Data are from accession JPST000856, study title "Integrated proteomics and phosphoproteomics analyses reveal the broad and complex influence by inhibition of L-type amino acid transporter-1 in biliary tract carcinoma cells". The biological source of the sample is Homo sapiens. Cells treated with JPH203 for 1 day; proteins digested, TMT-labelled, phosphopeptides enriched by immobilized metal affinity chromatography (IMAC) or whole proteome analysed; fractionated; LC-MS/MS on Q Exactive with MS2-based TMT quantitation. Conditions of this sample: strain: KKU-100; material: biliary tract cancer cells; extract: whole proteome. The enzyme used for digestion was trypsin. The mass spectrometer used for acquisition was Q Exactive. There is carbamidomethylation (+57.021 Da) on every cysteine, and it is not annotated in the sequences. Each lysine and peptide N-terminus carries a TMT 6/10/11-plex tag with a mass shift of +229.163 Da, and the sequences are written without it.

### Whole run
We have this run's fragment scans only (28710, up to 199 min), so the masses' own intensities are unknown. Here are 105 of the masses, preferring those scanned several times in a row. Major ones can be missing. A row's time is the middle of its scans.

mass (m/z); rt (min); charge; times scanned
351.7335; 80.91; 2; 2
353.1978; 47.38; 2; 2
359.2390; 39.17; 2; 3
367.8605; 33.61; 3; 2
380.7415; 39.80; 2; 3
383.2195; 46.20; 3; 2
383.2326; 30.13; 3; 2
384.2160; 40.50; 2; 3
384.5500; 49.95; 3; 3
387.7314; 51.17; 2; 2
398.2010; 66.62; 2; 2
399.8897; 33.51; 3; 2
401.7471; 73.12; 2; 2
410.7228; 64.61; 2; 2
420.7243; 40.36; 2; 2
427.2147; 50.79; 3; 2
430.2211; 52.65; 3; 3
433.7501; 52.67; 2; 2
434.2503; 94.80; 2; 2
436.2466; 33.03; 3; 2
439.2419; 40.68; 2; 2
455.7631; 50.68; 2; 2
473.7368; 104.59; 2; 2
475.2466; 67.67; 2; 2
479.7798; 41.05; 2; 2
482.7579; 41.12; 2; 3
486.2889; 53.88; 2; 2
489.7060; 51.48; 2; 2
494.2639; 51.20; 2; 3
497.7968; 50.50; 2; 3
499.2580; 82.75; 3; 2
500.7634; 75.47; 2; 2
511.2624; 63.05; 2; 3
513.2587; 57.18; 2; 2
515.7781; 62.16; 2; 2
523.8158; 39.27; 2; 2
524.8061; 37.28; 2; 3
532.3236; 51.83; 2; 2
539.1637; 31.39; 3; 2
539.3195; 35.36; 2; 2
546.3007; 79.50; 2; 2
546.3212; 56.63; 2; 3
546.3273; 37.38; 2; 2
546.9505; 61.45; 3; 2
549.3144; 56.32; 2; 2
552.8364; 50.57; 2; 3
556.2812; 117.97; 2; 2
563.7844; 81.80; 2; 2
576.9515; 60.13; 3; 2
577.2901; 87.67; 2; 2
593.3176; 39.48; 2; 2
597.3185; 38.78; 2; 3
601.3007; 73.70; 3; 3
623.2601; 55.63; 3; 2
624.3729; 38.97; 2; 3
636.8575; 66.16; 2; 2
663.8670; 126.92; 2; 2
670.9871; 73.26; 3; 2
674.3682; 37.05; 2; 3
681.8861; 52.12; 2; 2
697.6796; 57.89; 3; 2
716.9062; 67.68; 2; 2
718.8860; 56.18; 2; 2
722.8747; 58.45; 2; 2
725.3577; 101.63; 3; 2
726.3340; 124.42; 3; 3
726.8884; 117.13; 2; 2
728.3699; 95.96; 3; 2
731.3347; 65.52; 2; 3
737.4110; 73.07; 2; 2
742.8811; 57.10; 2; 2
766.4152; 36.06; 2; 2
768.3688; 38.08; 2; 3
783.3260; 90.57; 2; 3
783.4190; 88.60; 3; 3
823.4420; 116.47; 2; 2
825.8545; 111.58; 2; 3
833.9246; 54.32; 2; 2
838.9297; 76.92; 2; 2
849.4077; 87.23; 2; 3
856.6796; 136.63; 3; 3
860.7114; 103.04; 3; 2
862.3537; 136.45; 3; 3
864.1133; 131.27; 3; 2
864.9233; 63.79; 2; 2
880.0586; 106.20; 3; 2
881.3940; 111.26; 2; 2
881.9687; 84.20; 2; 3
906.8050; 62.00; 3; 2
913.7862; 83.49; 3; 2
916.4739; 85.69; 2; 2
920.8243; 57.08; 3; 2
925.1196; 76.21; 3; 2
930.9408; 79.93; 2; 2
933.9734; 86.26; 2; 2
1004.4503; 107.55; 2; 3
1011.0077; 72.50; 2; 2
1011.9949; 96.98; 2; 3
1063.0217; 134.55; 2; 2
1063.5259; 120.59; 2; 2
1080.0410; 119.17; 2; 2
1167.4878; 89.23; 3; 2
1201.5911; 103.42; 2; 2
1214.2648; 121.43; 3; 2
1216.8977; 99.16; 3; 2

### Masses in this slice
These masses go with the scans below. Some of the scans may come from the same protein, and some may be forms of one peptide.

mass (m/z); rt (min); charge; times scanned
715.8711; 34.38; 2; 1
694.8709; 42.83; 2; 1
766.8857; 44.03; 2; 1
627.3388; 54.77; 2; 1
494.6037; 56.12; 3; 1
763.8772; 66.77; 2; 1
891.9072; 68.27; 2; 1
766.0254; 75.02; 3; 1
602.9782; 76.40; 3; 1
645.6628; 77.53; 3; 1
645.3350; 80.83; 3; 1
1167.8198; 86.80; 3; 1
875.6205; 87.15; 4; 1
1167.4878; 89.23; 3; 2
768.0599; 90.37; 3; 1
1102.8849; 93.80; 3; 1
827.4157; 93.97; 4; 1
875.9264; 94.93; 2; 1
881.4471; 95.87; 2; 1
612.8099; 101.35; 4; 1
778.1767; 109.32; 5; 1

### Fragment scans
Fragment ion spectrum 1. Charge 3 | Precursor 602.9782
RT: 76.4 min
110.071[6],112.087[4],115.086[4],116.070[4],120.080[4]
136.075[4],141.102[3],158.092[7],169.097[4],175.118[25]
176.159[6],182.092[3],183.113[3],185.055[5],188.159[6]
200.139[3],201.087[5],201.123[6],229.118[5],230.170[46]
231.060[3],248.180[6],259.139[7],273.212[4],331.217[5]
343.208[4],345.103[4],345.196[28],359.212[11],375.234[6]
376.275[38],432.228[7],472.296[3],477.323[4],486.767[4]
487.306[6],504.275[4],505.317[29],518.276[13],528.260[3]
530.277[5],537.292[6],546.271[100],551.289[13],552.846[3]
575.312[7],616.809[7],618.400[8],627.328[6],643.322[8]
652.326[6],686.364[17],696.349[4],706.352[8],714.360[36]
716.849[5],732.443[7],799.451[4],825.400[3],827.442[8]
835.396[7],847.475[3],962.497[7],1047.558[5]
What it could be: {"ERESLQQ[+0.9840]MAEVTR": 0.95}
From: Glucosidase 2 subunit beta (PRKCSH, P14314)
Interpreted peaks: immonium R-NH3 112.09, y(1)-NH3 158.09, y(1) 175.12, whole tag 230.17, y(2)-NH3 259.14, a(1) 331.22, b(1) 359.21, y(3) 375.23, b(6)++ 486.77, y(4) 504.28, b(7)++ 551.29, y(5) 575.31, b(8)++ 616.81, b(3)-NH3 627.33, b(9)-H2O++ 643.32, b(9)++ 652.33, y(6) 706.35, b(4)-NH3 714.36, b(10)++ 716.85, b(5)-NH3 827.44, y(7) 835.40

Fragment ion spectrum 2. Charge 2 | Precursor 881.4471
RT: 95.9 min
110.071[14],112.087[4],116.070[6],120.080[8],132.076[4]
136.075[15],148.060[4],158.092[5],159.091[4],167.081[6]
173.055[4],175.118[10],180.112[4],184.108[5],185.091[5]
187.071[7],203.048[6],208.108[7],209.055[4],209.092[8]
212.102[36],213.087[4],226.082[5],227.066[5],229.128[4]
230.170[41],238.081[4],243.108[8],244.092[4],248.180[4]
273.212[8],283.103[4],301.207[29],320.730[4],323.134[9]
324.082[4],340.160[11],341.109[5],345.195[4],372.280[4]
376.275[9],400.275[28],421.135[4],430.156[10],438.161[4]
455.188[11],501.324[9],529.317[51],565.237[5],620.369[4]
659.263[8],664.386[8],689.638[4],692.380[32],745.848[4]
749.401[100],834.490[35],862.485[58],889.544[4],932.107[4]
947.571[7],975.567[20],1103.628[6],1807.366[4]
What it could be: {"AVEYGLIQPNQDGE": 0.99}
From: Protein unc-45 homolog A (UNC45A, Q9H3U1)
Interpreted peaks: immonium Y 136.08, y(1) 148.06, DG internal 173.06, PN-CO internal 184.11, y(2)-H2O 187.07, PN internal 212.10, whole tag 230.17, NQ internal 243.11, QD internal 244.09, a(1) 273.21, b(1) 301.21, QPN internal 340.16, a(2) 372.28, b(2) 400.28, y(4)-H2O 430.16, PNQD internal 455.19, a(3) 501.32, b(3) 529.32, y(6) 659.26, a(4) 664.39, b(4) 692.38, b(5) 749.40, a(6) 834.49, b(6) 862.49, a(7) 947.57, b(7) 975.57, b(8) 1103.63

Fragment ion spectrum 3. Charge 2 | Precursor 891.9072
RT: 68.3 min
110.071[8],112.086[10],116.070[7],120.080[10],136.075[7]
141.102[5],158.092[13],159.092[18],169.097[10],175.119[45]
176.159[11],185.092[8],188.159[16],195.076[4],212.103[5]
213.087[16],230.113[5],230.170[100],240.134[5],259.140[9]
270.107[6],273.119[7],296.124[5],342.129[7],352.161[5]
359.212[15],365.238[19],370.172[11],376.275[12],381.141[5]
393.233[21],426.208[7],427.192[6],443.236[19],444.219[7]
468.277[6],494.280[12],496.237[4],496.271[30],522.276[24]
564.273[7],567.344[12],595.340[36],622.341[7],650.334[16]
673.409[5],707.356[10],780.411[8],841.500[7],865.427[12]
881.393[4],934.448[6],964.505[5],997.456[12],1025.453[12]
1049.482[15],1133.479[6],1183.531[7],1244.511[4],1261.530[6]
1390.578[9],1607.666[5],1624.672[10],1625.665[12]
What it could be: {"YEQGTGCWQGPN[+0.9840]R": 0.99}
From: Glucosidase 2 subunit beta (PRKCSH, P14314)
Interpreted peaks: immonium R-NH3 112.09, immonium Y 136.08, y(1)-NH3 158.09, immonium W 159.09, y(1) 175.12, whole tag 230.17, GPN[+0.9840] internal 270.11, y(2)-NH3 273.12, a(1) 365.24, y(3)-NH3 370.17, b(1) 393.23, y(4)-H2O 426.21, y(4)-NH3 427.19, y(4) 444.22, a(2) 494.28, b(2) 522.28, a(3) 622.34, b(3) 650.33, b(4) 707.36, b(6) 865.43, a(7) 997.46, b(7) 1025.45, y(10) 1133.48, y(11)-NH3 1244.51, y(11) 1261.53, y(12) 1390.58

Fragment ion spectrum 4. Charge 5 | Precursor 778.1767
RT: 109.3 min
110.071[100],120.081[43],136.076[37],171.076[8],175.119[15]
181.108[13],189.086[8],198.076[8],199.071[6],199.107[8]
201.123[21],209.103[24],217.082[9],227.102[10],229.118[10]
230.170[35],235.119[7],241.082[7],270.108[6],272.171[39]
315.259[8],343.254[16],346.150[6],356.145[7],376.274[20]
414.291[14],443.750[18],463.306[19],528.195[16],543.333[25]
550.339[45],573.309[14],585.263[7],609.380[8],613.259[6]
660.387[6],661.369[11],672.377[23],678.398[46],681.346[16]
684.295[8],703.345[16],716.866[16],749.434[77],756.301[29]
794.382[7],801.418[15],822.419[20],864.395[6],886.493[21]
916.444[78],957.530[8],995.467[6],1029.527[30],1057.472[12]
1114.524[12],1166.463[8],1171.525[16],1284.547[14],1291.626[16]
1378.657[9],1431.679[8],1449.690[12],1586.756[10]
What it could be: {"LAEEEDLFDSAHPEEGDLDLASESTAHAQSSK": 0.99}
From: Scaffold attachment factor B1 (SAFB, Q15424) (or a close relative)
Interpreted peaks: immonium H 110.07, immonium F 120.08, ST-H2O internal 171.08, AH-CO internal 181.11, ST internal 189.09, SE-H2O internal 199.07, PE-CO internal 199.11, DL-CO internal 201.12, AH internal 209.10, SE internal 217.08, PE internal 227.10, DL internal 229.12, whole tag 230.17, HP internal 235.12, a(1) 315.26, b(1) 343.25, PEE internal 356.15, y(1) 376.27, b(2) 414.29, y(6)++ 443.75, y(2) 463.31, PEEGD internal 528.20, b(3) 543.33, y(3) 550.34, y(9)++ 573.31, y(4)-H2O 660.39, y(4)-NH3 661.37, b(4) 672.38, y(4) 678.40, y(11)++ 681.35, y(12)++ 716.87, y(5) 749.43, b(5) 801.42, y(6) 886.49, b(6) 916.44, y(7) 957.53, b(7) 1029.53, b(17)++ 1057.47, b(19)++ 1171.53, b(9) 1291.63, b(10) 1378.66, b(11)-H2O 1431.68, b(11) 1449.69, b(12) 1586.76

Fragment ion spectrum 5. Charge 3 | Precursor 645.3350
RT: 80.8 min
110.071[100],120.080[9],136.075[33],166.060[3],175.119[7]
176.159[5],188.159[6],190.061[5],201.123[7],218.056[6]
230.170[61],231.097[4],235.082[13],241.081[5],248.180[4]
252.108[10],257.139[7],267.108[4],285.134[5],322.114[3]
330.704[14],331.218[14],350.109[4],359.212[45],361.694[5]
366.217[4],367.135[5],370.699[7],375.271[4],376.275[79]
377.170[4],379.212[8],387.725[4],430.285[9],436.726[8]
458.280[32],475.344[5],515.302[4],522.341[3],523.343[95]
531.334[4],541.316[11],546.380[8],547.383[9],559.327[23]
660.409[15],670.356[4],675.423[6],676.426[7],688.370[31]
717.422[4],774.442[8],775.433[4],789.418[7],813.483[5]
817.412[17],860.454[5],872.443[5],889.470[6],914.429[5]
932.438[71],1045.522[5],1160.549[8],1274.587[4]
What it could be: {"EVTEEDLN[+0.9840]NHFK": 0.98}
From: 3-hydroxyisobutyryl-CoA hydrolase, mitochondrial (HIBCH, Q6NVY1)
Interpreted peaks: immonium H 110.07, immonium F 120.08, VT internal 201.12, whole tag 230.17, TE internal 231.10, NH internal 252.11, HF-CO internal 257.14, HF internal 285.13, y(3)++ 330.70, a(1) 331.22, b(1) 359.21, N[+0.9840]NH internal 367.14, y(1) 376.28, y(4)-NH3++ 379.21, y(4)++ 387.73, a(2) 430.29, y(5)-NH3++ 436.73, b(2) 458.28, y(2) 523.34, a(3) 531.33, b(3)-H2O 541.32, b(3) 559.33, b(4)-H2O 670.36, b(4) 688.37, y(4) 774.44, a(5) 789.42, b(5) 817.41, y(5)-NH3 872.44, y(5) 889.47, b(6)-H2O 914.43, b(6) 932.44, b(7) 1045.52, b(8) 1160.55, b(9) 1274.59

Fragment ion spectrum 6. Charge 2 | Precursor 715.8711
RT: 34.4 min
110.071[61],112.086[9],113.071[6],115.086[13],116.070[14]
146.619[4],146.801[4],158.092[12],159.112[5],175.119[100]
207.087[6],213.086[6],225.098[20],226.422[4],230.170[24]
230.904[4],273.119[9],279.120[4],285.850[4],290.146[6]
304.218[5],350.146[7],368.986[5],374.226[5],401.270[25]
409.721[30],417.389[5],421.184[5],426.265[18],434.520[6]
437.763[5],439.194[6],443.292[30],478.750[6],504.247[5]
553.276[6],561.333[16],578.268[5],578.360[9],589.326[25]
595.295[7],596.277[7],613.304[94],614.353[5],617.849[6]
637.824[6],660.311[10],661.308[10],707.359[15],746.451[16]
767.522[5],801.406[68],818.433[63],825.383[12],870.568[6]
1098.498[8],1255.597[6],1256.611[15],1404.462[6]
What it could be: {"GRYPDHSVDR": 0.98}
From: Scaffold attachment factor B1 (SAFB, Q15424)
Interpreted peaks: immonium H 110.07, immonium R-NH3 112.09, y(1)-NH3 158.09, y(1) 175.12, HS-H2O internal 207.09, PD internal 213.09, HS internal 225.10, whole tag 230.17, y(2)-NH3 273.12, y(2) 290.15, PDH internal 350.15, b(5)++ 409.72, b(2)-NH3 426.27, DHSV internal 439.19, b(2) 443.29, a(3) 578.36, b(3)-NH3 589.33, y(5)-H2O 595.30, y(5)-NH3 596.28, y(5) 613.30, prec-NH3++ 707.36, b(5)-NH3 801.41, b(5) 818.43, y(7) 825.38, b(9) 1256.61

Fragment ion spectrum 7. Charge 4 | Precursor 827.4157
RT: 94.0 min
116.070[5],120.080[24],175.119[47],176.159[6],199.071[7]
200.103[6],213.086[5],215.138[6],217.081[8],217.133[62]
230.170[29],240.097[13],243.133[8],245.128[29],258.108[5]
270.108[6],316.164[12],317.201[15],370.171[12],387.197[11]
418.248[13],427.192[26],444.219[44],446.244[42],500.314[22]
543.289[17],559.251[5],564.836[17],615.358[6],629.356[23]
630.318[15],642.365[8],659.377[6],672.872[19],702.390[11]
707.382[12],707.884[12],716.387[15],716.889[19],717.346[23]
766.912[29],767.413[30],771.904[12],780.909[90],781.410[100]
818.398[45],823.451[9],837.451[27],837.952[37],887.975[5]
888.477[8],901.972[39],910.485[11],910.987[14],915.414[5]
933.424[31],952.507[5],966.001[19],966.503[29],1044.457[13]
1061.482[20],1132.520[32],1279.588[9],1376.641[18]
What it could be: {"SEPVKEESSELEQPFAQDTSSVGPDR": 0.99}
From: Scaffold attachment factor B1 (SAFB, Q15424) (or a close relative)
Interpreted peaks: immonium F 120.08, y(1) 175.12, ES-H2O internal 199.07, AQ internal 200.10, PD internal 213.09, EL-CO internal 215.14, ES internal 217.08, PF-CO internal 217.13, whole tag 230.17, EQ-H2O internal 240.10, EL internal 243.13, PF internal 245.13, EQ internal 258.11, GPD internal 270.11, PFA internal 316.16, b(1) 317.20, y(3)-NH3 370.17, y(3) 387.20, a(2) 418.25, y(4)-NH3 427.19, y(4) 444.22, b(2) 446.24, b(5)++ 500.31, PFAQD internal 559.25, b(6)++ 564.84, b(7)++ 629.36, y(6) 630.32, b(4) 642.37, b(8)++ 672.87, b(9)-H2O++ 707.38, b(9)-H2O++ M+1 707.88, b(9)++ 716.39, b(9)++ M+1 716.89, y(7) 717.35, b(10)-H2O++ 771.90, b(10)++ 780.91, b(10)++ M+1 781.41, y(8) 818.40, b(11)++ 837.45, b(11)++ M+1 837.95, b(12)++ 901.97, y(9)-H2O 915.41, y(9) 933.42, b(13)++ 966.00, b(13)++ M+1 966.50, y(10)-NH3 1044.46, y(10) 1061.48, y(11) 1132.52, y(12) 1279.59, y(13) 1376.64

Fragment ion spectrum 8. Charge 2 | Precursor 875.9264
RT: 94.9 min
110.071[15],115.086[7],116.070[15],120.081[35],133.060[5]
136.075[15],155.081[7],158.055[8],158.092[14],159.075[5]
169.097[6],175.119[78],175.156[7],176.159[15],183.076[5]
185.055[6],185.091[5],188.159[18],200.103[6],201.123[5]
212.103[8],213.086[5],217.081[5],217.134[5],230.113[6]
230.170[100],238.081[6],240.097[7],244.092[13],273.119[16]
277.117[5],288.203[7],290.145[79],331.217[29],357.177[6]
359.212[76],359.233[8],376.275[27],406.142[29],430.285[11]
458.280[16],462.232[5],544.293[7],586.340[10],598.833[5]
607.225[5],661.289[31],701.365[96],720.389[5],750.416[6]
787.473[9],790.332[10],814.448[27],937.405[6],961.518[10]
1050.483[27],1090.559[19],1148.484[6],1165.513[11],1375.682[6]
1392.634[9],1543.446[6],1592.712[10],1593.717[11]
What it could be: {"EVQDLFEAQGN[+0.9840]DR": 0.98}
From: Protein unc-45 homolog A (UNC45A, Q9H3U1)
Interpreted peaks: immonium F 120.08, y(1)-NH3 158.09, y(1) 175.12, AQ internal 200.10, whole tag 230.17, QD internal 244.09, y(2)-NH3 273.12, FE internal 277.12, y(2) 290.15, a(1) 331.22, QDL internal 357.18, b(1) 359.21, a(2) 430.29, b(2) 458.28, b(3) 586.34, y(6) 661.29, b(4) 701.37, y(7) 790.33, b(5) 814.45, y(8) 937.41, b(6) 961.52, y(9) 1050.48, b(7) 1090.56, y(10)-NH3 1148.48, y(10) 1165.51, y(12) 1392.63

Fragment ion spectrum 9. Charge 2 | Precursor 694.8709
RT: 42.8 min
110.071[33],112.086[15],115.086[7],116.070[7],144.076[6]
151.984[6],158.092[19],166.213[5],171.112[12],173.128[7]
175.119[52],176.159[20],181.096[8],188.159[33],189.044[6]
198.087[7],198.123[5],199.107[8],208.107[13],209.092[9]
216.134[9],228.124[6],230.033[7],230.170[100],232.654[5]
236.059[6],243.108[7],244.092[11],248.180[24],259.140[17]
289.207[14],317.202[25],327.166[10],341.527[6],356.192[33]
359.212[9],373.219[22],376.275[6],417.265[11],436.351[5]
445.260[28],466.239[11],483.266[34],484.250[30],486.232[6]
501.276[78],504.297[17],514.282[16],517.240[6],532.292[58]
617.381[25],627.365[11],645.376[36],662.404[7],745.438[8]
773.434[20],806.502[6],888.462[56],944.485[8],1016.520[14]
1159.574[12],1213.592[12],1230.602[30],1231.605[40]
What it could be: {"SQSLQDQPTR": 0.99}
From: Misshapen-like kinase 1 (MINK1, Q8N4C8)
Interpreted peaks: immonium R-NH3 112.09, y(1)-NH3 158.09, PT-CO internal 171.11, y(1) 175.12, PT-H2O internal 181.10, PT internal 199.11, whole tag 230.17, QD internal 244.09, y(2)-NH3 259.14, a(1) 289.21, b(1) 317.20, QPT internal 327.17, y(3)-NH3 356.19, y(3) 373.22, a(2) 417.27, b(2) 445.26, y(4)-H2O 483.27, y(4)-NH3 484.25, y(4) 501.28, a(3) 504.30, b(3)-H2O 514.28, b(3) 532.29, a(4) 617.38, b(4)-H2O 627.37, b(4) 645.38, a(5) 745.44, b(5) 773.43, b(6) 888.46, y(8) 944.49, b(7) 1016.52

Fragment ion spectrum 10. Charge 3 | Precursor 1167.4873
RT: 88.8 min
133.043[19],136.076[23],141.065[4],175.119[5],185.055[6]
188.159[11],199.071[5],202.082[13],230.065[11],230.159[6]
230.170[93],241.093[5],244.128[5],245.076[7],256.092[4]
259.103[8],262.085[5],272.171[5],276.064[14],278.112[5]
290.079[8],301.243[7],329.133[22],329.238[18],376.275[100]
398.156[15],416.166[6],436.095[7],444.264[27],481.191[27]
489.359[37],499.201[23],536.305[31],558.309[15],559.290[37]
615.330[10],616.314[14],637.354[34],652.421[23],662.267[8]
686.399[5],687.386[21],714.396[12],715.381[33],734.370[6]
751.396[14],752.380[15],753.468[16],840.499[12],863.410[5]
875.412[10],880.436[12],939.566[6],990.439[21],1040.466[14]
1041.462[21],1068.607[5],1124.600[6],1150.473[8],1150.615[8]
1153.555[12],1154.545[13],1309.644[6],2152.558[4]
What it could be: {"VN[+0.9840]DGVCDCCDGTDEYNSGVICENTCK": 0.99}
From: Glucosidase 2 subunit beta (PRKCSH, P14314)
Interpreted peaks: immonium C(cam) 133.04, immonium Y 136.08, NS internal 202.08, whole tag 230.17, NSG-H2O internal 241.09, SGV internal 244.13, DE internal 245.08, NSG internal 259.10, TC internal 262.09, CD internal 276.06, YN internal 278.11, CE internal 290.08, a(1) 301.24, b(1) 329.24, y(1) 376.28, CDC internal 436.10, b(2) 444.26, y(2) 536.31, b(3) 559.29, b(4) 616.31, y(3) 637.35, a(5) 687.39, b(5) 715.38, y(4)-NH3 734.37, y(4) 751.40, y(5)-NH3 863.41, b(6) 875.41, y(5) 880.44, b(7) 990.44, y(6) 1040.47, b(8) 1150.47, y(7) 1153.56, y(9) 1309.64

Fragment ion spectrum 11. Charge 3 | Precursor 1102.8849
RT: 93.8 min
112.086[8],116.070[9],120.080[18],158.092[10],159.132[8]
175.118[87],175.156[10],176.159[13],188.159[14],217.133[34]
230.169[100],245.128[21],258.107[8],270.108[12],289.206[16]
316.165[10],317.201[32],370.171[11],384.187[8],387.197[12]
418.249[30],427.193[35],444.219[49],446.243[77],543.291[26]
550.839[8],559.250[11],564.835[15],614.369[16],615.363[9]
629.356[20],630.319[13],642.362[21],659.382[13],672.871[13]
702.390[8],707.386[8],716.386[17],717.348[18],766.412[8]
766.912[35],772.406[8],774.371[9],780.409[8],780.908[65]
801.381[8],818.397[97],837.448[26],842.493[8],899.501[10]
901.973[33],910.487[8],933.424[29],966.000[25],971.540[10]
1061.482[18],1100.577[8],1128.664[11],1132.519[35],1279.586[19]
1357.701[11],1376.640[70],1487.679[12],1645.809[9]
The same neutral mass as scan 7, at another charge and at about the same time. Recurring here: scan 7's y(6), y(7), y(8), y(9), y(10), y(11), y(12) and y(13).
What it could be: {"SEPVKEESSELEQPFAQDTSSVGPDR": 0.99}
From: Scaffold attachment factor B1 (SAFB, Q15424) (or a close relative)
Interpreted peaks: immonium R-NH3 112.09, immonium F 120.08, y(1)-NH3 158.09, y(1) 175.12, PF-CO internal 217.13, whole tag 230.17, PF internal 245.13, EQ internal 258.11, GPD internal 270.11, a(1) 289.21, PFA internal 316.17, b(1) 317.20, y(3)-NH3 370.17, y(3) 387.20, a(2) 418.25, y(4)-NH3 427.19, y(4) 444.22, b(2) 446.24, b(3) 543.29, PFAQD internal 559.25, b(6)++ 564.84, a(4) 614.37, b(7)++ 629.36, y(6) 630.32, b(4) 642.36, b(8)++ 672.87, b(9)-H2O++ 707.39, b(9)++ 716.39, y(7) 717.35, b(10)++ 780.91, y(8) 818.40, b(11)++ 837.45, PVKEES internal 899.50, b(12)++ 901.97, y(9) 933.42, b(13)++ 966.00, y(10) 1061.48, b(6) 1128.66, y(11) 1132.52, y(12) 1279.59, y(13) 1376.64, y(14)-NH3 1487.68

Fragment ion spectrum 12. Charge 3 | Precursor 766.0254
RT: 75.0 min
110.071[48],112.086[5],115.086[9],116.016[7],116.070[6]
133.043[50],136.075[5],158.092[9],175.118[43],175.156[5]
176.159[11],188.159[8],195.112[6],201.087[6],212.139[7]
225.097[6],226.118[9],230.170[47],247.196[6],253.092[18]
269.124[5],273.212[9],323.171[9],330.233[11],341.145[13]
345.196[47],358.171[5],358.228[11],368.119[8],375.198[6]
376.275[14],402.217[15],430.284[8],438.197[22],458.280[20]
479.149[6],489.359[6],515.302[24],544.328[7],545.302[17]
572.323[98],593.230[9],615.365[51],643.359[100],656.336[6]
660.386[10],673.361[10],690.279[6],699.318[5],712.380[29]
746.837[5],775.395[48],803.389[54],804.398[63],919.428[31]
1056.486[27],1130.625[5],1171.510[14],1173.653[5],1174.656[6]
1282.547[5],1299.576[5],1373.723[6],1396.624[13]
What it could be: {"DLGGACPPQDHDMQGLAER": 0.99}
From: Serine/threonine-protein kinase D2 (PRKD2, Q9BZL6)
Interpreted peaks: immonium H 110.07, immonium R-NH3 112.09, immonium C(cam) 133.04, y(1)-NH3 158.09, y(1) 175.12, PP internal 195.11, AE internal 201.09, DH-CO internal 225.10, PQ internal 226.12, whole tag 230.17, DH internal 253.09, PPQ internal 323.17, PQD internal 341.15, b(1) 345.20, y(3)-NH3 358.17, DHD internal 368.12, y(3) 375.20, a(2) 430.28, PPQD internal 438.20, b(2) 458.28, b(3) 515.30, a(4) 544.33, y(5) 545.30, b(4) 572.32, PQDHD internal 593.23, a(5) 615.37, b(5) 643.36, y(6)-NH3 656.34, y(6) 673.36, PPQDHD internal 690.28, b(12)++ 746.84, a(6) 775.40, b(6) 803.39, y(7) 804.40, y(8) 919.43, y(9) 1056.49, y(10) 1171.51, y(11)-NH3 1282.55, y(11) 1299.58, y(12) 1396.62

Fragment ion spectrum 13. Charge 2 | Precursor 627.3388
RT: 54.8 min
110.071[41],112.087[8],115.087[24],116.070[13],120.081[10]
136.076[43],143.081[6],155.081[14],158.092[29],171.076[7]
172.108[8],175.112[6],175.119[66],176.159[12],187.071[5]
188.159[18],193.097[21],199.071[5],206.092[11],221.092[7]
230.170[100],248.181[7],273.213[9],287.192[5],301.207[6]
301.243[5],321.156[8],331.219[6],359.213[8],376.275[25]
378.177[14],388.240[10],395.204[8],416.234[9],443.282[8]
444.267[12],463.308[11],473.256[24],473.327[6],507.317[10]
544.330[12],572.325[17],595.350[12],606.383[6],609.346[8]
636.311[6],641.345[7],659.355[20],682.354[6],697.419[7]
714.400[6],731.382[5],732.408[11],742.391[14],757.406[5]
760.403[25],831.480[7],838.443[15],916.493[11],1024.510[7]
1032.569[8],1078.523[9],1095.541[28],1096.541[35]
What it could be: {"GEGVSTVGYR": 0.99}
From: Thyroid transcription factor 1-associated protein 26 (CCDC59, Q9P031)
Interpreted peaks: immonium R-NH3 112.09, immonium Y 136.08, y(1)-NH3 158.09, y(1) 175.12, whole tag 230.17, b(1) 287.19, y(2)-NH3 321.16, y(3)-NH3 378.18, a(2) 388.24, y(3) 395.20, b(2) 416.23, b(3) 473.26, a(4) 544.33, b(4) 572.33, b(5)-H2O 641.35, b(5) 659.36, y(6) 682.35, a(6) 732.41, b(6)-H2O 742.39, b(6) 760.40, y(8) 838.44, b(8) 916.49

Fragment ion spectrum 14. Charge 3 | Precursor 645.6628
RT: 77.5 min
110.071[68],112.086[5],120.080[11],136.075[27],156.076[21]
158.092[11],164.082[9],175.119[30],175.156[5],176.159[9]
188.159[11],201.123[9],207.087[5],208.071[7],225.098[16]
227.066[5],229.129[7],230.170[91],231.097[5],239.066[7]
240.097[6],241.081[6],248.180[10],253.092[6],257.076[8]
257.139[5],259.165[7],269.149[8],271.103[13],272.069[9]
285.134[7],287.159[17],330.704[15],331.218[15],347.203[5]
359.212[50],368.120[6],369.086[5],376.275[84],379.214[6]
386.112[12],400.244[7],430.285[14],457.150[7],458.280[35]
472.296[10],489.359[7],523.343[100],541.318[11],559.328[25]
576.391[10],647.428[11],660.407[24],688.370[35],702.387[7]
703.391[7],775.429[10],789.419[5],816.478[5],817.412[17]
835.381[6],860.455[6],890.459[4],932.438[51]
Against scan 5, the neutral mass is about 0.98 Da heavier. Recurring here: scan 5's b(2), b(3), b(4), b(5), b(6), y(1), y(2) and y(3)++. Moved by the same mass: scan 5's y(4) to 775.43, y(5) to 890.46.
What it could be: {"EVTEEDLN[+0.9840]N[+0.9840]HFK": 0.99}
From: 3-hydroxyisobutyryl-CoA hydrolase, mitochondrial (HIBCH, Q6NVY1)
Interpreted peaks: immonium H 110.07, immonium F 120.08, VT internal 201.12, N[+0.9840]H-CO internal 225.10, whole tag 230.17, TE internal 231.10, N[+0.9840]H internal 253.09, HF-CO internal 257.14, HF internal 285.13, y(3)++ 330.70, a(1) 331.22, b(1) 359.21, N[+0.9840]N[+0.9840]H internal 368.12, y(1) 376.28, a(2) 430.29, b(2) 458.28, y(2) 523.34, b(3)-H2O 541.32, b(3) 559.33, y(3) 660.41, b(4) 688.37, y(4) 775.43, a(5) 789.42, b(5) 817.41, y(5) 890.46, b(6) 932.44

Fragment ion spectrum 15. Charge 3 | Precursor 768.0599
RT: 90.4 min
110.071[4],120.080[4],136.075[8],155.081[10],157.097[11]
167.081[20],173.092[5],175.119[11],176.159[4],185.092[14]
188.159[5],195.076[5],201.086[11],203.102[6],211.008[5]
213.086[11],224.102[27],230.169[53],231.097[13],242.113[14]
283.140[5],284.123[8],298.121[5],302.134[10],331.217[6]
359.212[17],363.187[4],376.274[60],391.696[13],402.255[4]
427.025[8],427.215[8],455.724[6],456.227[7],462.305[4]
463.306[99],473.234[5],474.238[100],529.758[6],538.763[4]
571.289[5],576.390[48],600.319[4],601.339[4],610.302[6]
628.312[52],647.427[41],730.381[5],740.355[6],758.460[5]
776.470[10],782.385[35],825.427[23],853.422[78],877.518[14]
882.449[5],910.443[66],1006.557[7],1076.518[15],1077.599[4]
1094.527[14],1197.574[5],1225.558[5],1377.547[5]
What it could be: {"EDPGPGAGPSMAETEALSK": 0.99}
From: Isoform 3 of Protein HTATIP2 (HTATIP2, Q9BUP3-3)
Interpreted peaks: PG internal 155.08, PS-CO internal 157.10, PS-H2O internal 167.08, AE-CO internal 173.09, PS internal 185.09, AE internal 201.09, ET-CO internal 203.10, DP internal 213.09, GPS-H2O internal 224.10, whole tag 230.17, ET internal 231.10, GPS internal 242.11, GPGA internal 283.14, AET-H2O internal 284.12, AET internal 302.13, a(1) 331.22, b(1) 359.21, y(1) 376.27, b(2)-H2O 456.23, y(2) 463.31, b(2) 474.24, b(3) 571.29, y(3) 576.39, a(4) 600.32, b(4)-H2O 610.30, b(4) 628.31, y(4) 647.43, y(5)-H2O 758.46, y(5) 776.47, b(6) 782.39, a(7) 825.43, b(7) 853.42, y(6) 877.52, a(8) 882.45, b(8) 910.44, y(7) 1006.56, b(10)-H2O 1076.52, y(8) 1077.60, b(10) 1094.53, a(11) 1197.57, b(11) 1225.56

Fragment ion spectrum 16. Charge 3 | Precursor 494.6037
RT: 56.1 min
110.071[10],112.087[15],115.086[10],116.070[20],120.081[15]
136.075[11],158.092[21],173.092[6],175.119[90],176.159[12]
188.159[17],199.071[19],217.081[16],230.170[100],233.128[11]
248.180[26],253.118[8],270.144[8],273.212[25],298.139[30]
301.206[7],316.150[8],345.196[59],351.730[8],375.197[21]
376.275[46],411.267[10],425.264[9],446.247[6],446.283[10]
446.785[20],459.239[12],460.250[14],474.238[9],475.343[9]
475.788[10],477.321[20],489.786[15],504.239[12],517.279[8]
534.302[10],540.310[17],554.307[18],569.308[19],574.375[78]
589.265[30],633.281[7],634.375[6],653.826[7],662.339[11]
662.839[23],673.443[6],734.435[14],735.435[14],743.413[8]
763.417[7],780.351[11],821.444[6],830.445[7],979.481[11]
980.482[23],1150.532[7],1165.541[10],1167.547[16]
What it could be: {"N[+0.9840]KFEEAER": 0.99}
From: Glucosidase 2 subunit beta (PRKCSH, P14314)
Interpreted peaks: immonium R-NH3 112.09, immonium F 120.08, y(1)-NH3 158.09, y(1) 175.12, whole tag 230.17, b(1) 345.20, b(2)++ 351.73, y(3) 375.20, b(3)++ 425.26, b(4)++ 489.79, y(4) 504.24, b(5)++ 554.31, y(7)++ 569.31, y(5) 633.28, KFE internal 634.38, KFEE internal 763.42, y(6) 780.35

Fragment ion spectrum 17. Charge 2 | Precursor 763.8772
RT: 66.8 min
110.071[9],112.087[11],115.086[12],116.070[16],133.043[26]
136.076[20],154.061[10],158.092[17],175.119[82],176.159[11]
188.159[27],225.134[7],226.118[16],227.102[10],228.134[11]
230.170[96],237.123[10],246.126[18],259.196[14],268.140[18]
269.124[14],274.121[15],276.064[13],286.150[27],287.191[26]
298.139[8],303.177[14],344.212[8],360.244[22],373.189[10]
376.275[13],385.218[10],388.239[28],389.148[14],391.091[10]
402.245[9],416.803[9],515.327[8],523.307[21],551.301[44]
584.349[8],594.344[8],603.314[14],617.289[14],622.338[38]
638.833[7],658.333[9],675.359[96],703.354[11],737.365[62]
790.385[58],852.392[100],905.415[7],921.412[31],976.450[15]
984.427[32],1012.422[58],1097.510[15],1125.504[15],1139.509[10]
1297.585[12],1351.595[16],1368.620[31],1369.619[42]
What it could be: {"GTYADDCLVQR": 0.99}
From: rRNA-processing protein FCF1 homolog (FCF1, Q9Y324)
Interpreted peaks: immonium R-NH3 112.09, immonium C(cam) 133.04, immonium Y 136.08, y(1)-NH3 158.09, y(1) 175.12, VQ internal 228.13, whole tag 230.17, CL-CO internal 246.13, a(1) 259.20, CL internal 274.12, DC internal 276.06, y(2)-NH3 286.15, b(1) 287.19, y(2) 303.18, a(2) 360.24, CLV internal 373.19, y(3)-NH3 385.22, b(2) 388.24, DCL internal 389.15, DDC internal 391.09, y(3) 402.25, y(4) 515.33, a(3) 523.31, b(3) 551.30, a(4) 594.34, b(4) 622.34, y(5)-NH3 658.33, y(5) 675.36, b(5) 737.37, y(6) 790.39, b(6) 852.39, y(7) 905.42, y(8) 976.45, a(7) 984.43, b(7) 1012.42, a(8) 1097.51, b(8) 1125.50, y(9) 1139.51

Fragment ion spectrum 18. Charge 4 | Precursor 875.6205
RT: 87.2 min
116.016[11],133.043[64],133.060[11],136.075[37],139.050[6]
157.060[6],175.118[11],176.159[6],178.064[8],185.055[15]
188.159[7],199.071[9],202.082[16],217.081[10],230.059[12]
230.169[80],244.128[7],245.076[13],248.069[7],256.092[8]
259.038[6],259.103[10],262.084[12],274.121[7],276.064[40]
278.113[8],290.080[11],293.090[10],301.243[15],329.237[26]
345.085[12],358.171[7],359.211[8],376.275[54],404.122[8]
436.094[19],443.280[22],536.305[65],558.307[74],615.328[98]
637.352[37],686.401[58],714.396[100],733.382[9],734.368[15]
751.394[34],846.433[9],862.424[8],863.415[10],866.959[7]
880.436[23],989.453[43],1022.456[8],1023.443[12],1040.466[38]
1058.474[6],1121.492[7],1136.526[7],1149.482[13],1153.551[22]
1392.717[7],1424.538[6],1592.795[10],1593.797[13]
Relative to scan 10, this peptide measures about 0.99 Da lighter. Shared peaks include scan 10's b(1), y(1), y(2), y(3), y(4), y(5), y(6) and y(7). Shifted by that mass: that scan's b(2) to 443.28, b(3) to 558.31, b(4) to 615.33, b(5) to 714.40, b(7) to 989.45.
What it could be: {"VNDGVCDCCDGTDEYNSGVICENTCK": 0.99}
From: Glucosidase 2 subunit beta (PRKCSH, P14314)
Interpreted peaks: immonium C(cam) 133.04, immonium Y 136.08, TD-H2O internal 199.07, NS internal 202.08, TD internal 217.08, whole tag 230.17, SGV internal 244.13, DE internal 245.08, CD-CO internal 248.07, NSG internal 259.10, TC internal 262.08, IC internal 274.12, CD internal 276.06, YN internal 278.11, CE internal 290.08, a(1) 301.24, b(1) 329.24, NSGV internal 358.17, y(1) 376.28, CEN internal 404.12, CDC internal 436.09, b(2) 443.28, y(2) 536.31, b(3) 558.31, b(4) 615.33, y(3) 637.35, a(5) 686.40, b(5) 714.40, y(4)-H2O 733.38, y(4)-NH3 734.37, y(4) 751.39, y(5)-H2O 862.42, y(5)-NH3 863.42, y(5) 880.44, b(7) 989.45, y(6)-H2O 1022.46, y(6)-NH3 1023.44, y(6) 1040.47, a(8) 1121.49, y(7)-NH3 1136.53, b(8) 1149.48, y(7) 1153.55, b(10) 1424.54

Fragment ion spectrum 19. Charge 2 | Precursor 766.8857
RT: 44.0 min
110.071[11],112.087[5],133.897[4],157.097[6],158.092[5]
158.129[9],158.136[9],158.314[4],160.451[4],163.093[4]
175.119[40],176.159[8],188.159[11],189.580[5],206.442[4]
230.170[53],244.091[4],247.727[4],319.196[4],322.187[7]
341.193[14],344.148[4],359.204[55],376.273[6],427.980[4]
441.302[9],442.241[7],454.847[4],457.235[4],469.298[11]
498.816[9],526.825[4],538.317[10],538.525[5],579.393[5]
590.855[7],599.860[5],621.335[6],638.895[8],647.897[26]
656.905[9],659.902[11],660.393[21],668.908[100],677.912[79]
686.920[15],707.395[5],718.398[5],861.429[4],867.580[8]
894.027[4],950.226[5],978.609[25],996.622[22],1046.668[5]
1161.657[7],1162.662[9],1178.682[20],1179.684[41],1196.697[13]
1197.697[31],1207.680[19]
What it could be: no peptide assigned

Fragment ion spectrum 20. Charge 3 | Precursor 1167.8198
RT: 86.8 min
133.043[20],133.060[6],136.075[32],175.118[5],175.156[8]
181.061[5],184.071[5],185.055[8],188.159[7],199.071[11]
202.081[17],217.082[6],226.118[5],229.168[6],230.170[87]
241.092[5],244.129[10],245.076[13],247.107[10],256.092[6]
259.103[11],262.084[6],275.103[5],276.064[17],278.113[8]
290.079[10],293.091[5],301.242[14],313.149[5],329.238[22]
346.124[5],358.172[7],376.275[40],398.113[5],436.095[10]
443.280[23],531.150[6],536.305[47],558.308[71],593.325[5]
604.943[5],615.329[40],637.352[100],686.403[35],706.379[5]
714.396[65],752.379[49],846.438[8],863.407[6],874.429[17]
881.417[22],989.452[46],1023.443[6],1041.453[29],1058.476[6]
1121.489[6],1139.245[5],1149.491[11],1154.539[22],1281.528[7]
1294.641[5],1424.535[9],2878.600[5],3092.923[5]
What it could be: {"VNDGVCDCCDGTDEYNSGVICEN[+0.9840]TCK via the M+1 peak": 0.85, "something unlisted": 0.15}
From: Glucosidase 2 subunit beta (PRKCSH, P14314)
Interpreted peaks: immonium C(cam) 133.04, immonium Y 136.08, NS-H2O internal 184.07, TD-H2O internal 199.07, NS internal 202.08, TD internal 217.08, SGV-H2O internal 226.12, whole tag 230.17, NSG-H2O internal 241.09, SGV internal 244.13, DE internal 245.08, NSG internal 259.10, TC internal 262.08, CD internal 276.06, YN internal 278.11, CE internal 290.08, a(1) 301.24, b(1) 329.24, TDE internal 346.12, NSGV internal 358.17, y(1) 376.28, CDC internal 436.10, b(2) 443.28, y(2) 536.31, b(3) 558.31, b(4) 615.33, y(3) 637.35, a(5) 686.40, b(5) 714.40, y(4) 752.38, a(6) 846.44, y(5)-H2O 863.41, b(6) 874.43, y(5) 881.42, b(7) 989.45, y(6)-H2O 1023.44, y(6) 1041.45, a(8) 1121.49, b(8) 1149.49, y(7) 1154.54, b(10) 1424.54

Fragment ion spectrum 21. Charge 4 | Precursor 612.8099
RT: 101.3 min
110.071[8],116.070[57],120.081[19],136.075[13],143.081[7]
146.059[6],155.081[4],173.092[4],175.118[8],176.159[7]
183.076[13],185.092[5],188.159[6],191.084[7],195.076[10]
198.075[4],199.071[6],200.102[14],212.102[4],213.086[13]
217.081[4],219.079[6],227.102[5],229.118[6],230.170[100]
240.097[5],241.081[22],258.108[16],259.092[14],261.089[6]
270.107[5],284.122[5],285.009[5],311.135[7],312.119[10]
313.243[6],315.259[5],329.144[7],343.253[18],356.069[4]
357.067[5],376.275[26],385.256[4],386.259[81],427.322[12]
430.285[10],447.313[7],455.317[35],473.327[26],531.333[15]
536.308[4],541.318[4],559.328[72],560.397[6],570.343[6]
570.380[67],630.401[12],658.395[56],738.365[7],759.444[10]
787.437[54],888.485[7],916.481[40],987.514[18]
What it could be: {"LSEVEEAQEASMETDPKP": 0.99}
From: THO complex subunit 7 (THOC7, Q6I9Y2)
Interpreted peaks: y(1) 116.07, DP-CO internal 185.09, SM-CO internal 191.08, SE-H2O internal 199.07, AQ internal 200.10, DP internal 213.09, SE internal 217.08, SM internal 219.08, EV internal 229.12, whole tag 230.17, QE-H2O internal 240.10, EE-H2O internal 241.08, QE internal 258.11, EE internal 259.09, ME internal 261.09, EAQ-H2O internal 311.14, a(1) 315.26, EAQ internal 329.14, b(1) 343.25, b(2) 430.29, y(2)-H2O 455.32, y(2) 473.33, a(3) 531.33, b(3)-H2O 541.32, b(3) 559.33, DPK internal 570.34, y(3) 570.38, a(4) 630.40, b(4) 658.40, a(5) 759.44, b(5) 787.44, a(6) 888.49, b(6) 916.48, b(7) 987.51

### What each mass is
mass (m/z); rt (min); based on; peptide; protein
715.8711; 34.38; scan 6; GRYPDHSVDR; SAFB
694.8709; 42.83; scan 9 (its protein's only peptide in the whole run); SQSLQDQPTR; MINK1 (rests on one peptide)
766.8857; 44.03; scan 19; not assigned; -
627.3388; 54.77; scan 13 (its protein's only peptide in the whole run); GEGVSTVGYR; CCDC59 (rests on one peptide)
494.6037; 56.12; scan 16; N[+0.9840]KFEEAER; PRKCSH
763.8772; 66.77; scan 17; GTYADDCLVQR; FCF1
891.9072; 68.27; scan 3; YEQGTGCWQGPN[+0.9840]R; PRKCSH
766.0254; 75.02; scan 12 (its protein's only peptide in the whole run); DLGGACPPQDHDMQGLAER; PRKD2 (rests on one peptide)
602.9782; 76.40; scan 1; ERESLQQ[+0.9840]MAEVTR; PRKCSH
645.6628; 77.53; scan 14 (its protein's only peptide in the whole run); EVTEEDLN[+0.9840]N[+0.9840]HFK; HIBCH (rests on one peptide)
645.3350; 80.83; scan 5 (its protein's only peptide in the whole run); EVTEEDLN[+0.9840]NHFK; HIBCH (rests on one peptide)
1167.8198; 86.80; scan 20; VNDGVCDCCDGTDEYNSGVICEN[+0.9840]TCK via the M+1 peak; PRKCSH
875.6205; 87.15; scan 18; VNDGVCDCCDGTDEYNSGVICENTCK; PRKCSH
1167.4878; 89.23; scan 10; VN[+0.9840]DGVCDCCDGTDEYNSGVICENTCK; PRKCSH
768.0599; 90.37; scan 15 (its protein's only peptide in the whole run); EDPGPGAGPSMAETEALSK; HTATIP2 (rests on one peptide)
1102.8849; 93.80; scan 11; SEPVKEESSELEQPFAQDTSSVGPDR; SAFB (or a close relative)
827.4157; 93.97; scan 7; SEPVKEESSELEQPFAQDTSSVGPDR; SAFB (or a close relative)
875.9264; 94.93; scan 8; EVQDLFEAQGN[+0.9840]DR; UNC45A
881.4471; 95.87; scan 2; AVEYGLIQPNQDGE; UNC45A
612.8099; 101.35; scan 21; LSEVEEAQEASMETDPKP; THOC7
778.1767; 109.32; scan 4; LAEEEDLFDSAHPEEGDLDLASESTAHAQSSK; SAFB (or a close relative)

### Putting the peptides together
- Scans 1, 3, 10, 16, 18 and 20: 4 peptides of Glucosidase 2 subunit beta (PRKCSH, P14314). These scans cover residues 92-117, 123-135, 375-382 and 465-477 of its 528 residues.
- Scans 2 and 8: 2 peptides of Protein unc-45 homolog A (UNC45A, Q9H3U1). These scans cover residues 807-819 and 931-944 of its 944 residues.
- Scans 4, 6, 7 and 11: 3 peptides of Scaffold attachment factor B1 (SAFB, Q15424). These scans cover residues 227-252, 254-285 and 755-764 of its 915 residues. 2 of the peptides could also come from a close relative.